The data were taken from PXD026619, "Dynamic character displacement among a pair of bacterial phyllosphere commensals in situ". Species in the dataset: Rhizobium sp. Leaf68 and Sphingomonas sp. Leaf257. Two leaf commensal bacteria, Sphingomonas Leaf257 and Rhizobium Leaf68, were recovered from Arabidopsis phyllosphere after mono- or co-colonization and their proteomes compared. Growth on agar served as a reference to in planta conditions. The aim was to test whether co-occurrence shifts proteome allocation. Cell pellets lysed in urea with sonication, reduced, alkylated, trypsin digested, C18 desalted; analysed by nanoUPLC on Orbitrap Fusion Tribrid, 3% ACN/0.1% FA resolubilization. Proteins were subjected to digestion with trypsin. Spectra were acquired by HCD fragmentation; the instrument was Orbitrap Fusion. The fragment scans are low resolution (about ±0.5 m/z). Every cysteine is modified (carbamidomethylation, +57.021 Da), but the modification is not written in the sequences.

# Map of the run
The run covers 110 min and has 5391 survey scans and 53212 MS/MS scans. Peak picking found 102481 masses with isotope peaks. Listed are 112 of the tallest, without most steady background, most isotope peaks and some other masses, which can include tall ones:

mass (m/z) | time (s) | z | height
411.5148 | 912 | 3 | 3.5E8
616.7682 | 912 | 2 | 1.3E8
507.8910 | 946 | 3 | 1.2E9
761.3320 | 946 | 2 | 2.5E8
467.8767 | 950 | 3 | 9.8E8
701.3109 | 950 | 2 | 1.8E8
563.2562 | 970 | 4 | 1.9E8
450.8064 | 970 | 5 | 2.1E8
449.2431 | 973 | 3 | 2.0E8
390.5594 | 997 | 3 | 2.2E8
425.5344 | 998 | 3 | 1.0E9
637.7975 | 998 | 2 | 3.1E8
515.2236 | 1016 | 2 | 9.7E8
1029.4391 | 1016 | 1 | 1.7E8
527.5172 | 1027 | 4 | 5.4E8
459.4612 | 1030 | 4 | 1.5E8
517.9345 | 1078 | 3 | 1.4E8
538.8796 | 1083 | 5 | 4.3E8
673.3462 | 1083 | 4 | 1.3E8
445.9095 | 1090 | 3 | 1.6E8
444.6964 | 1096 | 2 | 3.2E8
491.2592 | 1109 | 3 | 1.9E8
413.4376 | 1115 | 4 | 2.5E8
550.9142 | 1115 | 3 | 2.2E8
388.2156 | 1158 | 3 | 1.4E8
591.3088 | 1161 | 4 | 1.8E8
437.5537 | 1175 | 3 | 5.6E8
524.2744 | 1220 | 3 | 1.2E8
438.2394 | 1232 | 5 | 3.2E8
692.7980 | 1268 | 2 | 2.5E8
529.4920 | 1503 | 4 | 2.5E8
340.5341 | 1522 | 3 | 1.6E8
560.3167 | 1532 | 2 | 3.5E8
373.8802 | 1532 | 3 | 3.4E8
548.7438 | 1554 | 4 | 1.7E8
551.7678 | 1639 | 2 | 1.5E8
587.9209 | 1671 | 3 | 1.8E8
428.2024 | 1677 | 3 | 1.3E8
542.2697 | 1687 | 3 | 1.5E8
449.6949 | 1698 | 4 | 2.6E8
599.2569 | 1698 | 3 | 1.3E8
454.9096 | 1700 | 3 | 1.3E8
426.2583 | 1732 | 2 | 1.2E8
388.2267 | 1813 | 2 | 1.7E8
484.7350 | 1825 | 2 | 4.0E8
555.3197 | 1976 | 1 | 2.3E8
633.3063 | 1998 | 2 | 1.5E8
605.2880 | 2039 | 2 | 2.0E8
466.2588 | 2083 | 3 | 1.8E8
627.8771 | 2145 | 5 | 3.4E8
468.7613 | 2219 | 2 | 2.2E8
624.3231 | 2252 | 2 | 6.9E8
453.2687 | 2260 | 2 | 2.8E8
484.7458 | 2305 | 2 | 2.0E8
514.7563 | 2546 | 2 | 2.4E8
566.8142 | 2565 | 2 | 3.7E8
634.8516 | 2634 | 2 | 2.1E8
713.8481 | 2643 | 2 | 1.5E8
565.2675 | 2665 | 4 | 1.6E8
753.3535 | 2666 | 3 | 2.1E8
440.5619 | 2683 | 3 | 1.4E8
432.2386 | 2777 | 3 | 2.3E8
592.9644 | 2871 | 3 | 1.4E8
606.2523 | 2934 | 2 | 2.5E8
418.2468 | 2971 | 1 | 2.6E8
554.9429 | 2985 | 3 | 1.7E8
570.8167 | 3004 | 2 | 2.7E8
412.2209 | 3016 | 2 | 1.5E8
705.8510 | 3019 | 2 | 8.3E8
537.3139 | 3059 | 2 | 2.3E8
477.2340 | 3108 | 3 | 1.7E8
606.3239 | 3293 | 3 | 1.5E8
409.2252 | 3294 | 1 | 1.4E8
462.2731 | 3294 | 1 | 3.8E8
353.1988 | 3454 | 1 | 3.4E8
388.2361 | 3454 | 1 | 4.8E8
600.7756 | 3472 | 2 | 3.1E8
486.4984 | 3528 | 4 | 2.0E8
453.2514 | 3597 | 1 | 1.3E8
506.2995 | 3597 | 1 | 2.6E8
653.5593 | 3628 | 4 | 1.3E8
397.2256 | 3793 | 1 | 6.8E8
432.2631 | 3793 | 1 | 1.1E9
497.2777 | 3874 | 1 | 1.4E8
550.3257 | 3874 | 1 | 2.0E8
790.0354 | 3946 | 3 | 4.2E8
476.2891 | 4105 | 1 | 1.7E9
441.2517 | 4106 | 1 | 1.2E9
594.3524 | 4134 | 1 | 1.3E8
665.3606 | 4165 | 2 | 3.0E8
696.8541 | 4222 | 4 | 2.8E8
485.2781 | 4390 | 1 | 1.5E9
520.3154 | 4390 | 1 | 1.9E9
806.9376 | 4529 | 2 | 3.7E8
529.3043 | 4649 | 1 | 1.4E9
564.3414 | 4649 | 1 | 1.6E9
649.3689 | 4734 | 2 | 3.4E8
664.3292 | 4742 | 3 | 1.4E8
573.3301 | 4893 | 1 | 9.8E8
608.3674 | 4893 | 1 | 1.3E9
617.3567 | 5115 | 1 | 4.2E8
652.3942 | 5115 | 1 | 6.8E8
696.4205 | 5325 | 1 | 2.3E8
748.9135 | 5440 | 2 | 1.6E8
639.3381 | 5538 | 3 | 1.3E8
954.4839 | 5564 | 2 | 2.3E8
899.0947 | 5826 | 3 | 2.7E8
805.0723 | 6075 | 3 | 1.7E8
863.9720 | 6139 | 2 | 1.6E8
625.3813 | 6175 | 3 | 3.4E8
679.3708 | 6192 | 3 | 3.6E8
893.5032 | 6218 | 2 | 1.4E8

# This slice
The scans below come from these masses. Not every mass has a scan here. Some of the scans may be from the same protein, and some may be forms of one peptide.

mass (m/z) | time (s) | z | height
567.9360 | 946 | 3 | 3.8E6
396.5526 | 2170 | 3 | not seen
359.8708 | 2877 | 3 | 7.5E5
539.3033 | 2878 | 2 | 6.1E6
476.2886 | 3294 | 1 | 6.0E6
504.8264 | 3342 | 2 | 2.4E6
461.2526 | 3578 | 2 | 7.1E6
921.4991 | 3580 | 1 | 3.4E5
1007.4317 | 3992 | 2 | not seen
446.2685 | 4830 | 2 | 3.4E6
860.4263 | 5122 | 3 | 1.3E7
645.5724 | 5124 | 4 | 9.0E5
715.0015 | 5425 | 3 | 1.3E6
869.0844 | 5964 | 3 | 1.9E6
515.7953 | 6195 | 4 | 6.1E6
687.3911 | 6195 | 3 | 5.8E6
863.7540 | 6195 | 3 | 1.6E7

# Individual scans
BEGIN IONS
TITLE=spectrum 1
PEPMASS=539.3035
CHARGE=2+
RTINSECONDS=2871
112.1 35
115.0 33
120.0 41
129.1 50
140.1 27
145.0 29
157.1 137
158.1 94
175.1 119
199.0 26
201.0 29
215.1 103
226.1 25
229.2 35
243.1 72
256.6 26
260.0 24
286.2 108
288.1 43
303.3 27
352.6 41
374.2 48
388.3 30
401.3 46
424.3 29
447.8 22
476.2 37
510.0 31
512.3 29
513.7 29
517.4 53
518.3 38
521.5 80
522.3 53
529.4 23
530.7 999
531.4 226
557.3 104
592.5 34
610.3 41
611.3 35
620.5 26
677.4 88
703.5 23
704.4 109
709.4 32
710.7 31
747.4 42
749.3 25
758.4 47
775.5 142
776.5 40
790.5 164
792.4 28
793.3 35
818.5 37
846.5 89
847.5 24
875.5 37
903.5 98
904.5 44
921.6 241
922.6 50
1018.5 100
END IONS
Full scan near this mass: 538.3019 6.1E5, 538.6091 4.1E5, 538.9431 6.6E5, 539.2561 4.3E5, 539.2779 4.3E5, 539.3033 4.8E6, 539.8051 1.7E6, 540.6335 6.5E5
Ranked matches:
* RMLGVFAAGR (prob. 99%)
Protein: Xanthine dehydrogenase family protein molybdopterin-binding subunit (N4G62_02770, A0ABU5LM02, Sphingomonas sanguinis)
Fragment matches:
| m/z | ion |
|---|---|
| 175.1 | y(1) |
| 303.3 | y(3) |
| 374.2 | y(4) |
| 521.5 | y(5) |
| 620.5 | y(6) |
| 677.4 | y(7) |
| 790.5 | y(8) |
| 921.6 | y(9) |
| 288.1 | b(2) |
| 401.3 | b(3) |
| 557.3 | b(5) |
| 704.4 | b(6) |
| 775.5 | b(7) |
| 846.5 | b(8) |
| 903.5 | b(9) |
| 157.1 | y(1)-H2O |
| 215.1 | y(2)-NH3 |
| 286.2 | y(3)-NH3 |
| 758.4 | b(7)-NH3 |
| 129.1 | a(1) |
| 529.4 | a(5) |
| 818.5 | a(8) |
| 875.5 | a(9) |
| 530.7 | precursor-H2O++ |
| 120.0 | imm. F |
| 776.5 | b(7) isotope |
| 847.5 | b(8) isotope |
| 922.6 | y(9) isotope |

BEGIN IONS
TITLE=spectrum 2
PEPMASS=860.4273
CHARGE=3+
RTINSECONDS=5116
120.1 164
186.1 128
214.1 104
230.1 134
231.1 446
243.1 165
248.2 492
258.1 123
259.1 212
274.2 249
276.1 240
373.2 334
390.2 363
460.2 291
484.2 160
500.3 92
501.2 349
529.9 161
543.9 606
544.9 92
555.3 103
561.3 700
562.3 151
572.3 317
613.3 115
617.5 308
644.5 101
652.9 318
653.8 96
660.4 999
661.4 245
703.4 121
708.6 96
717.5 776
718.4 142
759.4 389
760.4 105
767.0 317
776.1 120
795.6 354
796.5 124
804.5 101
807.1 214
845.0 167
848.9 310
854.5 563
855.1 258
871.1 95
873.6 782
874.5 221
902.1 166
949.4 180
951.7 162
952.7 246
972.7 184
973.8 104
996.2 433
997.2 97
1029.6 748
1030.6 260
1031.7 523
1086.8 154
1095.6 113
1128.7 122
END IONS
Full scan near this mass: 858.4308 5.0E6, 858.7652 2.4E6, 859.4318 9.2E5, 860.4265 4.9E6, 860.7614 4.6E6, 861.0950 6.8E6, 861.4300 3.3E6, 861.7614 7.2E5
Ranked matches:
* QFNQASYGAHFAEVGVNVVTGEVR (prob. 99%)
Protein: Xanthine dehydrogenase family protein molybdopterin-binding subunit (N4G62_02770, A0ABU5LM02, Sphingomonas sanguinis)
Fragment matches:
| m/z | ion |
|---|---|
| 274.2 | y(2) |
| 460.2 | y(4) |
| 561.3 | y(5) |
| 660.4 | y(6) |
| 759.4 | y(7) |
| 873.6 | y(8) |
| 972.7 | y(9) |
| 1029.6 | y(10) |
| 1128.7 | y(11) |
| 807.1 | y(15)++ |
| 871.1 | y(17)++ |
| 952.7 | y(18)++ |
| 996.2 | y(19)++ |
| 1031.7 | y(20)++ |
| 1095.6 | y(21)++ |
| 276.1 | b(2) |
| 390.2 | b(3) |
| 776.1 | b(14)++ |
| 804.5 | b(15)++ |
| 258.1 | b(2)-H2O |
| 259.1 | b(2)-NH3 |
| 500.3 | b(4)-H2O |
| 501.2 | b(4)-NH3 |
| 572.3 | b(5)-NH3 |
| 949.4 | b(9)-H2O |
| 652.9 | b(12)-H2O++ |
| 717.5 | b(13)-H2O++ |
| 767.0 | b(14)-H2O++ |
| 795.6 | b(15)-H2O++ |
| 845.0 | b(16)-H2O++ |
| 902.1 | b(17)-H2O++ |
| 951.7 | b(18)-H2O++ |
| 248.2 | a(2) |
| 120.1 | imm. F |
| 562.3 | y(5) isotope |
| 661.4 | y(6) isotope |
| 760.4 | y(7) isotope |
| 874.5 | y(8) isotope |
| 973.8 | y(9) isotope |
| 1030.6 | y(10) isotope |

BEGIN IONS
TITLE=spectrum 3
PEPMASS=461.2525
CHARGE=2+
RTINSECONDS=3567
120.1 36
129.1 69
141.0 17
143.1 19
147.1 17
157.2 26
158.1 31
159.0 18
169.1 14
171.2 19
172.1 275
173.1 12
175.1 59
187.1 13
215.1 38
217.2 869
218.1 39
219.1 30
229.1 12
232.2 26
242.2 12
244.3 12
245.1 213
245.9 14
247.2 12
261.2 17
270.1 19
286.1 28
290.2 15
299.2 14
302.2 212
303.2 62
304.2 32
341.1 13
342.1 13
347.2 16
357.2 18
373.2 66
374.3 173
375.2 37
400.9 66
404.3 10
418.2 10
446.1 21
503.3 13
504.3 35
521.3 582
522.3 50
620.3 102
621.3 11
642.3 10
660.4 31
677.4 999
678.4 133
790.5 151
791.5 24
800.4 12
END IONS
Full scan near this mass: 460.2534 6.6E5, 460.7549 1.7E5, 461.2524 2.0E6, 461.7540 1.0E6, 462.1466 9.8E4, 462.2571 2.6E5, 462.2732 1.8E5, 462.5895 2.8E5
Relative to scan 1, the neutral mass is about 156.10 Da lighter. Recurring here: scan 1's y(1), y(3), y(4), y(5), y(6), y(7) and y(8). Moved by the same mass: that scan's b(3) to 245.1 (b(2) here).
Ranked matches:
* MLGVFAAGR (prob. 99%)
Protein: Xanthine dehydrogenase family protein molybdopterin-binding subunit (N4G62_02770, A0ABU5LM02, Sphingomonas sanguinis)
Fragment matches:
| m/z | ion |
|---|---|
| 175.1 | y(1) |
| 232.2 | y(2) |
| 303.2 | y(3) |
| 374.3 | y(4) |
| 521.3 | y(5) |
| 620.3 | y(6) |
| 677.4 | y(7) |
| 790.5 | y(8) |
| 245.1 | b(2) |
| 302.2 | b(3) |
| 157.2 | y(1)-H2O |
| 158.1 | y(1)-NH3 |
| 215.1 | y(2)-NH3 |
| 286.1 | y(3)-NH3 |
| 504.3 | y(5)-NH3 |
| 660.4 | y(7)-NH3 |
| 217.2 | a(2) |
| 373.2 | a(4) |
| 120.1 | imm. F |
| 375.2 | y(4) isotope |
| 522.3 | y(5) isotope |
| 621.3 | y(6) isotope |
| 678.4 | y(7) isotope |
| 791.5 | y(8) isotope |

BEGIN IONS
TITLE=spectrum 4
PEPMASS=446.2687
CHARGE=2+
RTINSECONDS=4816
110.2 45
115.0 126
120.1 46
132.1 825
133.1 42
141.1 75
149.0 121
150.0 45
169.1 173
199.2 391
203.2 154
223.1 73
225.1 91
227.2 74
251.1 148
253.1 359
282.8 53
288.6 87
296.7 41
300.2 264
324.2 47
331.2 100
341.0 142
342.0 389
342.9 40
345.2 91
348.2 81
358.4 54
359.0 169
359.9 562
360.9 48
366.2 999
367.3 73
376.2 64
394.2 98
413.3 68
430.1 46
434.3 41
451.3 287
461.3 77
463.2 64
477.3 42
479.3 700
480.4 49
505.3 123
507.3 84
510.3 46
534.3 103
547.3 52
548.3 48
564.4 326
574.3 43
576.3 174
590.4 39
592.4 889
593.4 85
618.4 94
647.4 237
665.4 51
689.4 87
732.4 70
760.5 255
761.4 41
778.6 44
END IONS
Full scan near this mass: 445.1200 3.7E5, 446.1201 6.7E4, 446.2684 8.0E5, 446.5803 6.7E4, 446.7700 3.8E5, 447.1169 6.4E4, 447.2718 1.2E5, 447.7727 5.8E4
Ranked matches:
* LLDHLPAL (prob. 99%)
Protein: Xanthine dehydrogenase family protein molybdopterin-binding subunit (N4G62_02770, A0ABU5LM02, Sphingomonas sanguinis)
Fragment matches:
| m/z | ion |
|---|---|
| 132.1 | y(1) |
| 203.2 | y(2) |
| 300.2 | y(3) |
| 413.3 | y(4) |
| 665.4 | y(6) |
| 778.6 | y(7) |
| 227.2 | b(2) |
| 479.3 | b(4) |
| 592.4 | b(5) |
| 689.4 | b(6) |
| 345.2 | b(6)++ |
| 760.5 | b(7) |
| 647.4 | y(6)-H2O |
| 324.2 | b(3)-H2O |
| 461.3 | b(4)-H2O |
| 574.3 | b(5)-H2O |
| 199.2 | a(2) |
| 451.3 | a(4) |
| 110.2 | imm. H |
| 480.4 | b(4) isotope |
| 593.4 | b(5) isotope |
| 761.4 | b(7) isotope |

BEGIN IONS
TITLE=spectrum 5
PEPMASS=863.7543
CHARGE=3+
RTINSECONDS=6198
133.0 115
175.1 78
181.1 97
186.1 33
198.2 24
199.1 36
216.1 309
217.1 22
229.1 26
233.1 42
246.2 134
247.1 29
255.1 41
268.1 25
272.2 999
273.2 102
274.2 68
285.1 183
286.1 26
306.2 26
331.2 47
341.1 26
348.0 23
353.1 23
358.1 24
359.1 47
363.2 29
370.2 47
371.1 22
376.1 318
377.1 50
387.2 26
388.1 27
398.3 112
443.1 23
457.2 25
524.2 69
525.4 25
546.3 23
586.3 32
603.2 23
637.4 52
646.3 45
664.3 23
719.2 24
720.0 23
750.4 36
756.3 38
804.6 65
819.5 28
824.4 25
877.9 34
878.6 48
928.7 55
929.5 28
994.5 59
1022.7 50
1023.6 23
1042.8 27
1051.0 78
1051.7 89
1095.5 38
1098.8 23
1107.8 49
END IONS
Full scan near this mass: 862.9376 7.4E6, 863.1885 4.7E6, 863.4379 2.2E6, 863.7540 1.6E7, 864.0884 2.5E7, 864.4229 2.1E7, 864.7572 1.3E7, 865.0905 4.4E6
Ranked matches:
* SQCLGGMTFGIGTALTEDLIHDPR (prob. 99%)
Protein: Xanthine dehydrogenase family protein molybdopterin-binding subunit (N4G62_02770, A0ABU5LM02, Sphingomonas sanguinis)
Fragment matches:
| m/z | ion |
|---|---|
| 175.1 | y(1) |
| 272.2 | y(2) |
| 387.2 | y(3) |
| 524.2 | y(4) |
| 637.4 | y(5) |
| 750.4 | y(6) |
| 994.5 | y(8) |
| 1095.5 | y(9) |
| 877.9 | y(16)++ |
| 1022.7 | y(19)++ |
| 1051.0 | y(20)++ |
| 216.1 | b(2) |
| 376.1 | b(3) |
| 546.3 | b(5) |
| 603.2 | b(6) |
| 255.1 | y(2)-NH3 |
| 198.2 | b(2)-H2O |
| 199.1 | b(2)-NH3 |
| 358.1 | b(3)-H2O |
| 359.1 | b(3)-NH3 |
| 586.3 | b(6)-NH3 |
| 377.1 | b(3) isotope |
| 525.4 | y(4) isotope |

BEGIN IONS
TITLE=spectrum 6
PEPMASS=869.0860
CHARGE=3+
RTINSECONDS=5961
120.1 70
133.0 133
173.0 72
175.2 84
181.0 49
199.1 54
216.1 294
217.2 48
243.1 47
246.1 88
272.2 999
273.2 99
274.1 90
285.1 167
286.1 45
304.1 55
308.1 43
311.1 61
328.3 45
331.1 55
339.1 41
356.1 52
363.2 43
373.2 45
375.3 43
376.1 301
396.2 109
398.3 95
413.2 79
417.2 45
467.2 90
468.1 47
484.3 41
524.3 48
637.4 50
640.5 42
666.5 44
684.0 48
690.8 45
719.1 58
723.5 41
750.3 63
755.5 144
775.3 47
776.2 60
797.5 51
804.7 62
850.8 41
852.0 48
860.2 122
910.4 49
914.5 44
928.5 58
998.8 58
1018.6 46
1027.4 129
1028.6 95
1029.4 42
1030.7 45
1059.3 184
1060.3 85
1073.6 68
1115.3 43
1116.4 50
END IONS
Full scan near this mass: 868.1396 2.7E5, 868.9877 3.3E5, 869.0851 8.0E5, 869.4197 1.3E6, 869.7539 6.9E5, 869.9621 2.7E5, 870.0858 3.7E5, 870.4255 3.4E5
Against scan 5, the neutral mass is about 16.00 Da heavier. Shared peaks include scan 5's b(2), b(3), y(1), y(2), y(4) and y(5). Moved by the same mass, divided by the ion's charge: that scan's y(19)++ to 1030.7, y(20)++ to 1059.3.
Ranked matches:
* SQCLGGM[+15.9949]TFGIGTALTEDLIHDPR (prob. 99%)
Protein: Xanthine dehydrogenase family protein molybdopterin-binding subunit (N4G62_02770, A0ABU5LM02, Sphingomonas sanguinis)
Fragment matches:
| m/z | ion |
|---|---|
| 175.2 | y(1) |
| 272.2 | y(2) |
| 524.3 | y(4) |
| 637.4 | y(5) |
| 1030.7 | y(19)++ |
| 1059.3 | y(20)++ |
| 216.1 | b(2) |
| 376.1 | b(3) |
| 199.1 | b(2)-NH3 |
| 1027.4 | a(10) |
| 120.1 | imm. F |

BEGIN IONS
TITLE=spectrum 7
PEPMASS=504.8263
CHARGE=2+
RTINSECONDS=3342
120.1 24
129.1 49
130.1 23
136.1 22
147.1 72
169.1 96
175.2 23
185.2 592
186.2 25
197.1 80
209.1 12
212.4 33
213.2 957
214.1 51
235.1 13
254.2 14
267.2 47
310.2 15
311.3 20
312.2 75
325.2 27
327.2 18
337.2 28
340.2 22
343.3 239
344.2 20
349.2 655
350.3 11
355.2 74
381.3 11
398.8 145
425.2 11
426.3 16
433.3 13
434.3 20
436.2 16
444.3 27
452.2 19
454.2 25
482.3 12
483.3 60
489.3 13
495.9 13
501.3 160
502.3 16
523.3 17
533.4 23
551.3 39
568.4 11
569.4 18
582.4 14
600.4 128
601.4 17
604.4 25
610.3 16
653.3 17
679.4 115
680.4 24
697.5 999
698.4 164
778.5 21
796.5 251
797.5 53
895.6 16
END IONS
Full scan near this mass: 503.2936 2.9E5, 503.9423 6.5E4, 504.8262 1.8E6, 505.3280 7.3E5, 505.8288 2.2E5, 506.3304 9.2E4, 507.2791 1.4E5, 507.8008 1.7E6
Ranked matches:
* LVVPVGTPVK (prob. 99%)
Protein: Ubiquinol oxidase subunit 2 (NS319_05605, A0A147I215, Sphingomonas sanguinis)
Fragment matches:
| m/z | ion |
|---|---|
| 147.1 | y(1) |
| 343.3 | y(3) |
| 444.3 | y(4) |
| 501.3 | y(5) |
| 600.4 | y(6) |
| 697.5 | y(7) |
| 349.2 | y(7)++ |
| 796.5 | y(8) |
| 398.8 | y(8)++ |
| 213.2 | b(2) |
| 312.2 | b(3) |
| 129.1 | y(1)-H2O |
| 325.2 | y(3)-H2O |
| 483.3 | y(5)-H2O |
| 679.4 | y(7)-H2O |
| 778.5 | y(8)-H2O |
| 185.2 | a(2) |
| 502.3 | y(5) isotope |
| 601.4 | y(6) isotope |
| 698.4 | y(7) isotope |
| 797.5 | y(8) isotope |

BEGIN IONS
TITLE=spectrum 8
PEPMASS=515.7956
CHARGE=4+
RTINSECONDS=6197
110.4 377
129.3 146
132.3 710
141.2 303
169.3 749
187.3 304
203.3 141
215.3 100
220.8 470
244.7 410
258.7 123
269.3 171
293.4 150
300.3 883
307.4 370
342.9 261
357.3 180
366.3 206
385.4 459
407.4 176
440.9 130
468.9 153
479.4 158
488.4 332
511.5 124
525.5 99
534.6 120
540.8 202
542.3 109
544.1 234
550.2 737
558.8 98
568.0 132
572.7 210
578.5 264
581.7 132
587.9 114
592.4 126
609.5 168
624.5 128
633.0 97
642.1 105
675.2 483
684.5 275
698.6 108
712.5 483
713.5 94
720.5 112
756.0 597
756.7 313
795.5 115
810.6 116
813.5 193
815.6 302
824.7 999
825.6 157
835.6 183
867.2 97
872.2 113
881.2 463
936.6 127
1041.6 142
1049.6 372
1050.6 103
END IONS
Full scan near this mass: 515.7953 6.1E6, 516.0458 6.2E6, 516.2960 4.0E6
Compared with scan 4, the neutral mass is about 1168.63 Da heavier. Shared peaks include scan 4's y(1), y(2) and y(3).
Ranked matches:
* VREMPVTLDKLLDHLPAL (prob. 99%)
Protein: Xanthine dehydrogenase family protein molybdopterin-binding subunit (N4G62_02770, A0ABU5LM02, Sphingomonas sanguinis)
Fragment matches:
| m/z | ion |
|---|---|
| 132.3 | y(1) |
| 203.3 | y(2) |
| 300.3 | y(3) |
| 568.0 | y(10)++ |
| 624.5 | y(11)++ |
| 675.2 | y(12)++ |
| 385.4 | b(3) |
| 258.7 | b(4)++ |
| 307.4 | b(5)++ |
| 712.5 | b(6) |
| 813.5 | b(7) |
| 407.4 | b(7)++ |
| 1041.6 | b(9) |
| 642.1 | b(11)++ |
| 698.6 | b(12)++ |
| 756.0 | b(13)++ |
| 824.7 | b(14)++ |
| 550.2 | b(14)+++ |
| 881.2 | b(15)++ |
| 795.5 | b(7)-H2O |
| 633.0 | b(11)-H2O++ |
| 815.6 | b(14)-H2O++ |
| 872.2 | b(15)-H2O++ |
| 684.5 | a(6) |
| 511.5 | precursor-H2O++++ |
| 110.4 | imm. H |
| 713.5 | b(6) isotope |

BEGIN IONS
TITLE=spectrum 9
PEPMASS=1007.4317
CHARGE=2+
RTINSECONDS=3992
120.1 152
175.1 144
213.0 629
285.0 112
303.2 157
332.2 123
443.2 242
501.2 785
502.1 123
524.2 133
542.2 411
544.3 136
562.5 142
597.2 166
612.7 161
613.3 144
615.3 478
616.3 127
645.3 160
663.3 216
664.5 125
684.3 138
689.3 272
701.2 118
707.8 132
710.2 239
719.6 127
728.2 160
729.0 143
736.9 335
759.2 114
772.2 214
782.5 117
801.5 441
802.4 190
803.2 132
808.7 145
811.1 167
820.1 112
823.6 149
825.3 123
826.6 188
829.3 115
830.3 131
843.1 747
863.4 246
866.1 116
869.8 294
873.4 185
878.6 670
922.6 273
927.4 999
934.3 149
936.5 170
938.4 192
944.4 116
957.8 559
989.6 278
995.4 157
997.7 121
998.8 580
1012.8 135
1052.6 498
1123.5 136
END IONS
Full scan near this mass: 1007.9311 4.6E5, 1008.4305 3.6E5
Ranked matches: no peptide assigned

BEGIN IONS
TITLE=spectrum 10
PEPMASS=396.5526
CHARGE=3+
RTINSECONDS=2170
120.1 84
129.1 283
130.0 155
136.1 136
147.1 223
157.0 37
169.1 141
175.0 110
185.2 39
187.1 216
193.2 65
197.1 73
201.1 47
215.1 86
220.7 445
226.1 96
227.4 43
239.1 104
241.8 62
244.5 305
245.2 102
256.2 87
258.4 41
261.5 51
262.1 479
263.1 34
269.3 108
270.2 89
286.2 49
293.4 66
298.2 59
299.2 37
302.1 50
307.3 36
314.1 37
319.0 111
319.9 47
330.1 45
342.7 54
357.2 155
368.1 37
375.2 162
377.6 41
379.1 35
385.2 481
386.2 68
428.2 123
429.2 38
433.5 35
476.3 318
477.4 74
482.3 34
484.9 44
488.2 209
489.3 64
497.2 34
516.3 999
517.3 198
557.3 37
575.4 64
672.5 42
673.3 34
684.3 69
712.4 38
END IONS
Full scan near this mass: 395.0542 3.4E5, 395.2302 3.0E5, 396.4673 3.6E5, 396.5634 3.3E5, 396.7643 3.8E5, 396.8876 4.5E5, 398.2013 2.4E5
Against scan 8, the neutral mass is about 872.52 Da lighter. The peaks in common include that scan's b(3), b(5)++ and b(6).
Ranked matches:
* VREMPVTLDK (prob. 95%)
Protein: Xanthine dehydrogenase family protein molybdopterin-binding subunit (N4G62_02770, A0ABU5LM02, Sphingomonas sanguinis)
Fragment matches:
| m/z | ion |
|---|---|
| 147.1 | y(1) |
| 262.1 | y(2) |
| 375.2 | y(3) |
| 476.3 | y(4) |
| 575.4 | y(5) |
| 672.5 | y(6) |
| 256.2 | b(2) |
| 385.2 | b(3) |
| 516.3 | b(4) |
| 307.3 | b(5)++ |
| 712.4 | b(6) |
| 245.2 | y(2)-NH3 |
| 488.2 | a(4) |
| 129.1 | y(1)-H2O or b(2)++ |
| 386.2 | b(3) isotope |
| 477.4 | y(4) isotope |
| 517.3 | b(4) isotope |

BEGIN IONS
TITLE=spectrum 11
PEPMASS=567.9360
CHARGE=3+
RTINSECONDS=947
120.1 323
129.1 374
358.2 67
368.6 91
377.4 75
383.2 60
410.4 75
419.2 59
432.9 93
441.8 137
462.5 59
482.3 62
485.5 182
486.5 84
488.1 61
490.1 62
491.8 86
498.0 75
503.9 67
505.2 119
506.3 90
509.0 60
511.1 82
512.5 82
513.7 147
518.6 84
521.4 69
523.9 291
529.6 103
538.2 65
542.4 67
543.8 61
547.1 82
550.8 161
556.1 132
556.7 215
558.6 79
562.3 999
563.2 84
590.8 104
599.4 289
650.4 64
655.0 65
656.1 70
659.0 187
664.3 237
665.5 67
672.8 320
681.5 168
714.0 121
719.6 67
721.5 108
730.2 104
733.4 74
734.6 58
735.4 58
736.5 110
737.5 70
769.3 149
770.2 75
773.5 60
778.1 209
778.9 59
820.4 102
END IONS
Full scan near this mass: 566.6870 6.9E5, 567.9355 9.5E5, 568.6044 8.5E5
Ranked matches:
* NGADFVESIVMPHSAQ (prob. 70%)
Protein: Erythromycin biosynthesis protein CIII-like C-terminal domain-containing protein (GFL91_25040, A0A8I2H265, Rhizobium leguminosarum), if the peptide is right
Fragment matches:
| m/z | ion |
|---|---|
| 769.3 | y(7) |
| 441.8 | y(8)++ |
| 485.5 | y(9)++ |
| 599.4 | y(11)++ |
| 672.8 | y(12)++ |
| 358.2 | b(4) |
| 505.2 | b(5) |
| 733.4 | b(7) |
| 820.4 | b(8) |
| 129.1 | y(1)-H2O |
| 721.5 | y(13)-H2O++ |
| 488.1 | b(5)-NH3 |
| 562.3 | precursor-H2O+++ |
| 120.1 | imm. F |
| 770.2 | y(7) isotope |

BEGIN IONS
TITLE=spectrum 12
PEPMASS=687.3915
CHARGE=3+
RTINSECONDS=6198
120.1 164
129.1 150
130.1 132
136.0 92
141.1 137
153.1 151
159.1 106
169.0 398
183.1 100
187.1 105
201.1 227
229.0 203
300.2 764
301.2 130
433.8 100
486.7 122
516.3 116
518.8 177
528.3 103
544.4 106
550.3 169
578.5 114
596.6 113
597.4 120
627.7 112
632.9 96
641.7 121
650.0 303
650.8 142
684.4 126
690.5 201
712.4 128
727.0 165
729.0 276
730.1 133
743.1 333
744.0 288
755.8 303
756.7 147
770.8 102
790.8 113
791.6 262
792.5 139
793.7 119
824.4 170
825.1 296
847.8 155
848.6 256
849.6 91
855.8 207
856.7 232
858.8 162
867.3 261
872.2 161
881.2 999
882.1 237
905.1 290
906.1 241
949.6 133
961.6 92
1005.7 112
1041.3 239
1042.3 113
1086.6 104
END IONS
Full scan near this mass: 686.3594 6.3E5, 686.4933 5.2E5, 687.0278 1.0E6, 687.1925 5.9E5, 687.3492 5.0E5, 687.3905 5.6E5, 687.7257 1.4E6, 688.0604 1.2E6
Same neutral mass as scan 8, at another charge and at about the same time. Recurring here: that scan's b(6), b(9), b(11)++, b(13)++, b(14)++, b(15)++ and y(3).
Ranked matches:
* VREMPVTLDKLLDHLPAL (prob. 90%)
Protein: Xanthine dehydrogenase family protein molybdopterin-binding subunit (N4G62_02770, A0ABU5LM02, Sphingomonas sanguinis)
Fragment matches:
| m/z | ion |
|---|---|
| 300.2 | y(3) |
| 550.3 | y(5) |
| 516.3 | b(4) |
| 712.4 | b(6) |
| 1041.3 | b(9) |
| 641.7 | b(11)++ |
| 755.8 | b(13)++ |
| 824.4 | b(14)++ |
| 881.2 | b(15)++ |
| 1042.3 | b(9) isotope |

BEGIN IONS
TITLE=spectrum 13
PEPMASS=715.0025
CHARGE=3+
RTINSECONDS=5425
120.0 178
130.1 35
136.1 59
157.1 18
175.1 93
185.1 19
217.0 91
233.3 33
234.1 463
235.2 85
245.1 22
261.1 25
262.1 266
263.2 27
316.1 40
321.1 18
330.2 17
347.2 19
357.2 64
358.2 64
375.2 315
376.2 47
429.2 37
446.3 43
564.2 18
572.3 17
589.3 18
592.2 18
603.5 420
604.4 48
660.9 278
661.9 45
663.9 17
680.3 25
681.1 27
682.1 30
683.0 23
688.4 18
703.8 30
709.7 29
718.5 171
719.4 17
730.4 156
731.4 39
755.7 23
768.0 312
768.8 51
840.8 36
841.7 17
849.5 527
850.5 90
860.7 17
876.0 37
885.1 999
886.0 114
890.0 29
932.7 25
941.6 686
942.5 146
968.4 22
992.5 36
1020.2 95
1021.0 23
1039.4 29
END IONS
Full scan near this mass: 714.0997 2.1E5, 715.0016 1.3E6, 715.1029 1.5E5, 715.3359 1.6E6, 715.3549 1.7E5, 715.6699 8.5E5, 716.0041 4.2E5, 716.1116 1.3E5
Ranked matches:
* NFLAYVDDGRFDGTSFYR (prob. 99%)
Protein: peptidylprolyl isomerase (N4G62_05315, A0ABU5LNC6, Sphingomonas sanguinis)
Fragment matches:
| m/z | ion |
|---|---|
| 175.1 | y(1) |
| 730.4 | y(6) |
| 992.5 | y(8) |
| 603.5 | y(10)++ |
| 660.9 | y(11)++ |
| 718.5 | y(12)++ |
| 768.0 | y(13)++ |
| 849.5 | y(14)++ |
| 885.1 | y(15)++ |
| 941.6 | y(16)++ |
| 262.1 | b(2) |
| 375.2 | b(3) |
| 446.3 | b(4) |
| 245.1 | b(2)-NH3 |
| 357.2 | b(3)-H2O |
| 429.2 | b(4)-NH3 |
| 234.1 | a(2) |
| 120.0 | imm. F |
| 136.1 | imm. Y |
| 376.2 | b(3) isotope |
| 731.4 | y(6) isotope |

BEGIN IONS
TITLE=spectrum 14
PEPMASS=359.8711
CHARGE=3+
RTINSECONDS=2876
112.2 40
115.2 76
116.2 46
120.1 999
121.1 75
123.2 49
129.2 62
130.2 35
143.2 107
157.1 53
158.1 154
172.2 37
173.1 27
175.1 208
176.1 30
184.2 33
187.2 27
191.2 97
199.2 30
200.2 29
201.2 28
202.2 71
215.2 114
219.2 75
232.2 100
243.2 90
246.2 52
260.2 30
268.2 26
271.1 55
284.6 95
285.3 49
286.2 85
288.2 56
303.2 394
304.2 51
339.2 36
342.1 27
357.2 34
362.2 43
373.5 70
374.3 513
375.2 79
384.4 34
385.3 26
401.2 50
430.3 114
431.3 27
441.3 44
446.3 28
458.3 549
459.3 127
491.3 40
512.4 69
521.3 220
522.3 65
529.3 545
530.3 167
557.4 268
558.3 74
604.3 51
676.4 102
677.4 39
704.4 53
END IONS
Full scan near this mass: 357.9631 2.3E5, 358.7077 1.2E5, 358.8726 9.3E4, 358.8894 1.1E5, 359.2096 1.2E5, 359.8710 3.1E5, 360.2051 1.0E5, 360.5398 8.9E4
The same neutral mass as scan 1, at another charge and at about the same time. Recurring here: that scan's b(2), b(3), b(5), b(6), y(1), y(3), y(4) and y(5).
Ranked matches:
* RMLGVFAAGR (prob. 99%)
Protein: Xanthine dehydrogenase family protein molybdopterin-binding subunit (N4G62_02770, A0ABU5LM02, Sphingomonas sanguinis)
Fragment matches:
| m/z | ion |
|---|---|
| 175.1 | y(1) |
| 232.2 | y(2) |
| 303.2 | y(3) |
| 374.3 | y(4) |
| 521.3 | y(5) |
| 339.2 | y(7)++ |
| 288.2 | b(2) |
| 401.2 | b(3) |
| 458.3 | b(4) |
| 557.4 | b(5) |
| 704.4 | b(6) |
| 157.1 | y(1)-H2O |
| 158.1 | y(1)-NH3 |
| 215.2 | y(2)-NH3 |
| 286.2 | y(3)-NH3 |
| 357.2 | y(4)-NH3 |
| 441.3 | b(4)-NH3 |
| 129.2 | a(1) |
| 260.2 | a(2) |
| 430.3 | a(4) |
| 120.1 | imm. F |
| 375.2 | y(4) isotope |
| 459.3 | b(4) isotope |
| 522.3 | y(5) isotope |
| 558.3 | b(5) isotope |

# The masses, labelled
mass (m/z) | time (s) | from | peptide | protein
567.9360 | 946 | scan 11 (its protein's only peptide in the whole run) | NGADFVESIVMPHSAQ (uncertain) | Erythromycin biosynthesis protein CIII-like C-terminal domain-containing protein (A0A8I2H265), if the peptide is right (rests on one peptide)
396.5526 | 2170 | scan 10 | VREMPVTLDK | Xanthine dehydrogenase family protein molybdopterin-binding subunit (A0ABU5LM02)
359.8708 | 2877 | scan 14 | RMLGVFAAGR | Xanthine dehydrogenase family protein molybdopterin-binding subunit (A0ABU5LM02)
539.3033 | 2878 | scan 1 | RMLGVFAAGR | Xanthine dehydrogenase family protein molybdopterin-binding subunit (A0ABU5LM02)
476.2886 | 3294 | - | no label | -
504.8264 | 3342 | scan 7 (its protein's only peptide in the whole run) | LVVPVGTPVK | Ubiquinol oxidase subunit 2 (A0A147I215) (rests on one peptide)
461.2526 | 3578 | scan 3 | MLGVFAAGR | Xanthine dehydrogenase family protein molybdopterin-binding subunit (A0ABU5LM02)
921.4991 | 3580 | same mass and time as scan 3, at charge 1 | MLGVFAAGR | Xanthine dehydrogenase family protein molybdopterin-binding subunit (A0ABU5LM02)
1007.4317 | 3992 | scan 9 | no label | -
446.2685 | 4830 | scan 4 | LLDHLPAL | Xanthine dehydrogenase family protein molybdopterin-binding subunit (A0ABU5LM02)
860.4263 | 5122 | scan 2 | QFNQASYGAHFAEVGVNVVTGEVR | Xanthine dehydrogenase family protein molybdopterin-binding subunit (A0ABU5LM02)
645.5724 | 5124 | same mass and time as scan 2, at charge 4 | QFNQASYGAHFAEVGVNVVTGEVR | Xanthine dehydrogenase family protein molybdopterin-binding subunit (A0ABU5LM02)
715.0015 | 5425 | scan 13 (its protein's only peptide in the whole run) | NFLAYVDDGRFDGTSFYR | peptidylprolyl isomerase (A0ABU5LNC6) (rests on one peptide)
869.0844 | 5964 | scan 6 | SQCLGGM[+15.9949]TFGIGTALTEDLIHDPR | Xanthine dehydrogenase family protein molybdopterin-binding subunit (A0ABU5LM02)
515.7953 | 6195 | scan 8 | VREMPVTLDKLLDHLPAL | Xanthine dehydrogenase family protein molybdopterin-binding subunit (A0ABU5LM02)
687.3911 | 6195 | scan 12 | VREMPVTLDKLLDHLPAL | Xanthine dehydrogenase family protein molybdopterin-binding subunit (A0ABU5LM02)
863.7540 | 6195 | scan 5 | SQCLGGMTFGIGTALTEDLIHDPR | Xanthine dehydrogenase family protein molybdopterin-binding subunit (A0ABU5LM02)

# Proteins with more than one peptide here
- Scans 1, 2, 3, 4, 5, 6, 8, 10, 12 and 14: 7 peptides of Xanthine dehydrogenase family protein molybdopterin-binding subunit (N4G62_02770, A0ABU5LM02, Sphingomonas sanguinis). These scans cover residues 595-618, 621-630, 639-662 and 729-746 of its 746 residues.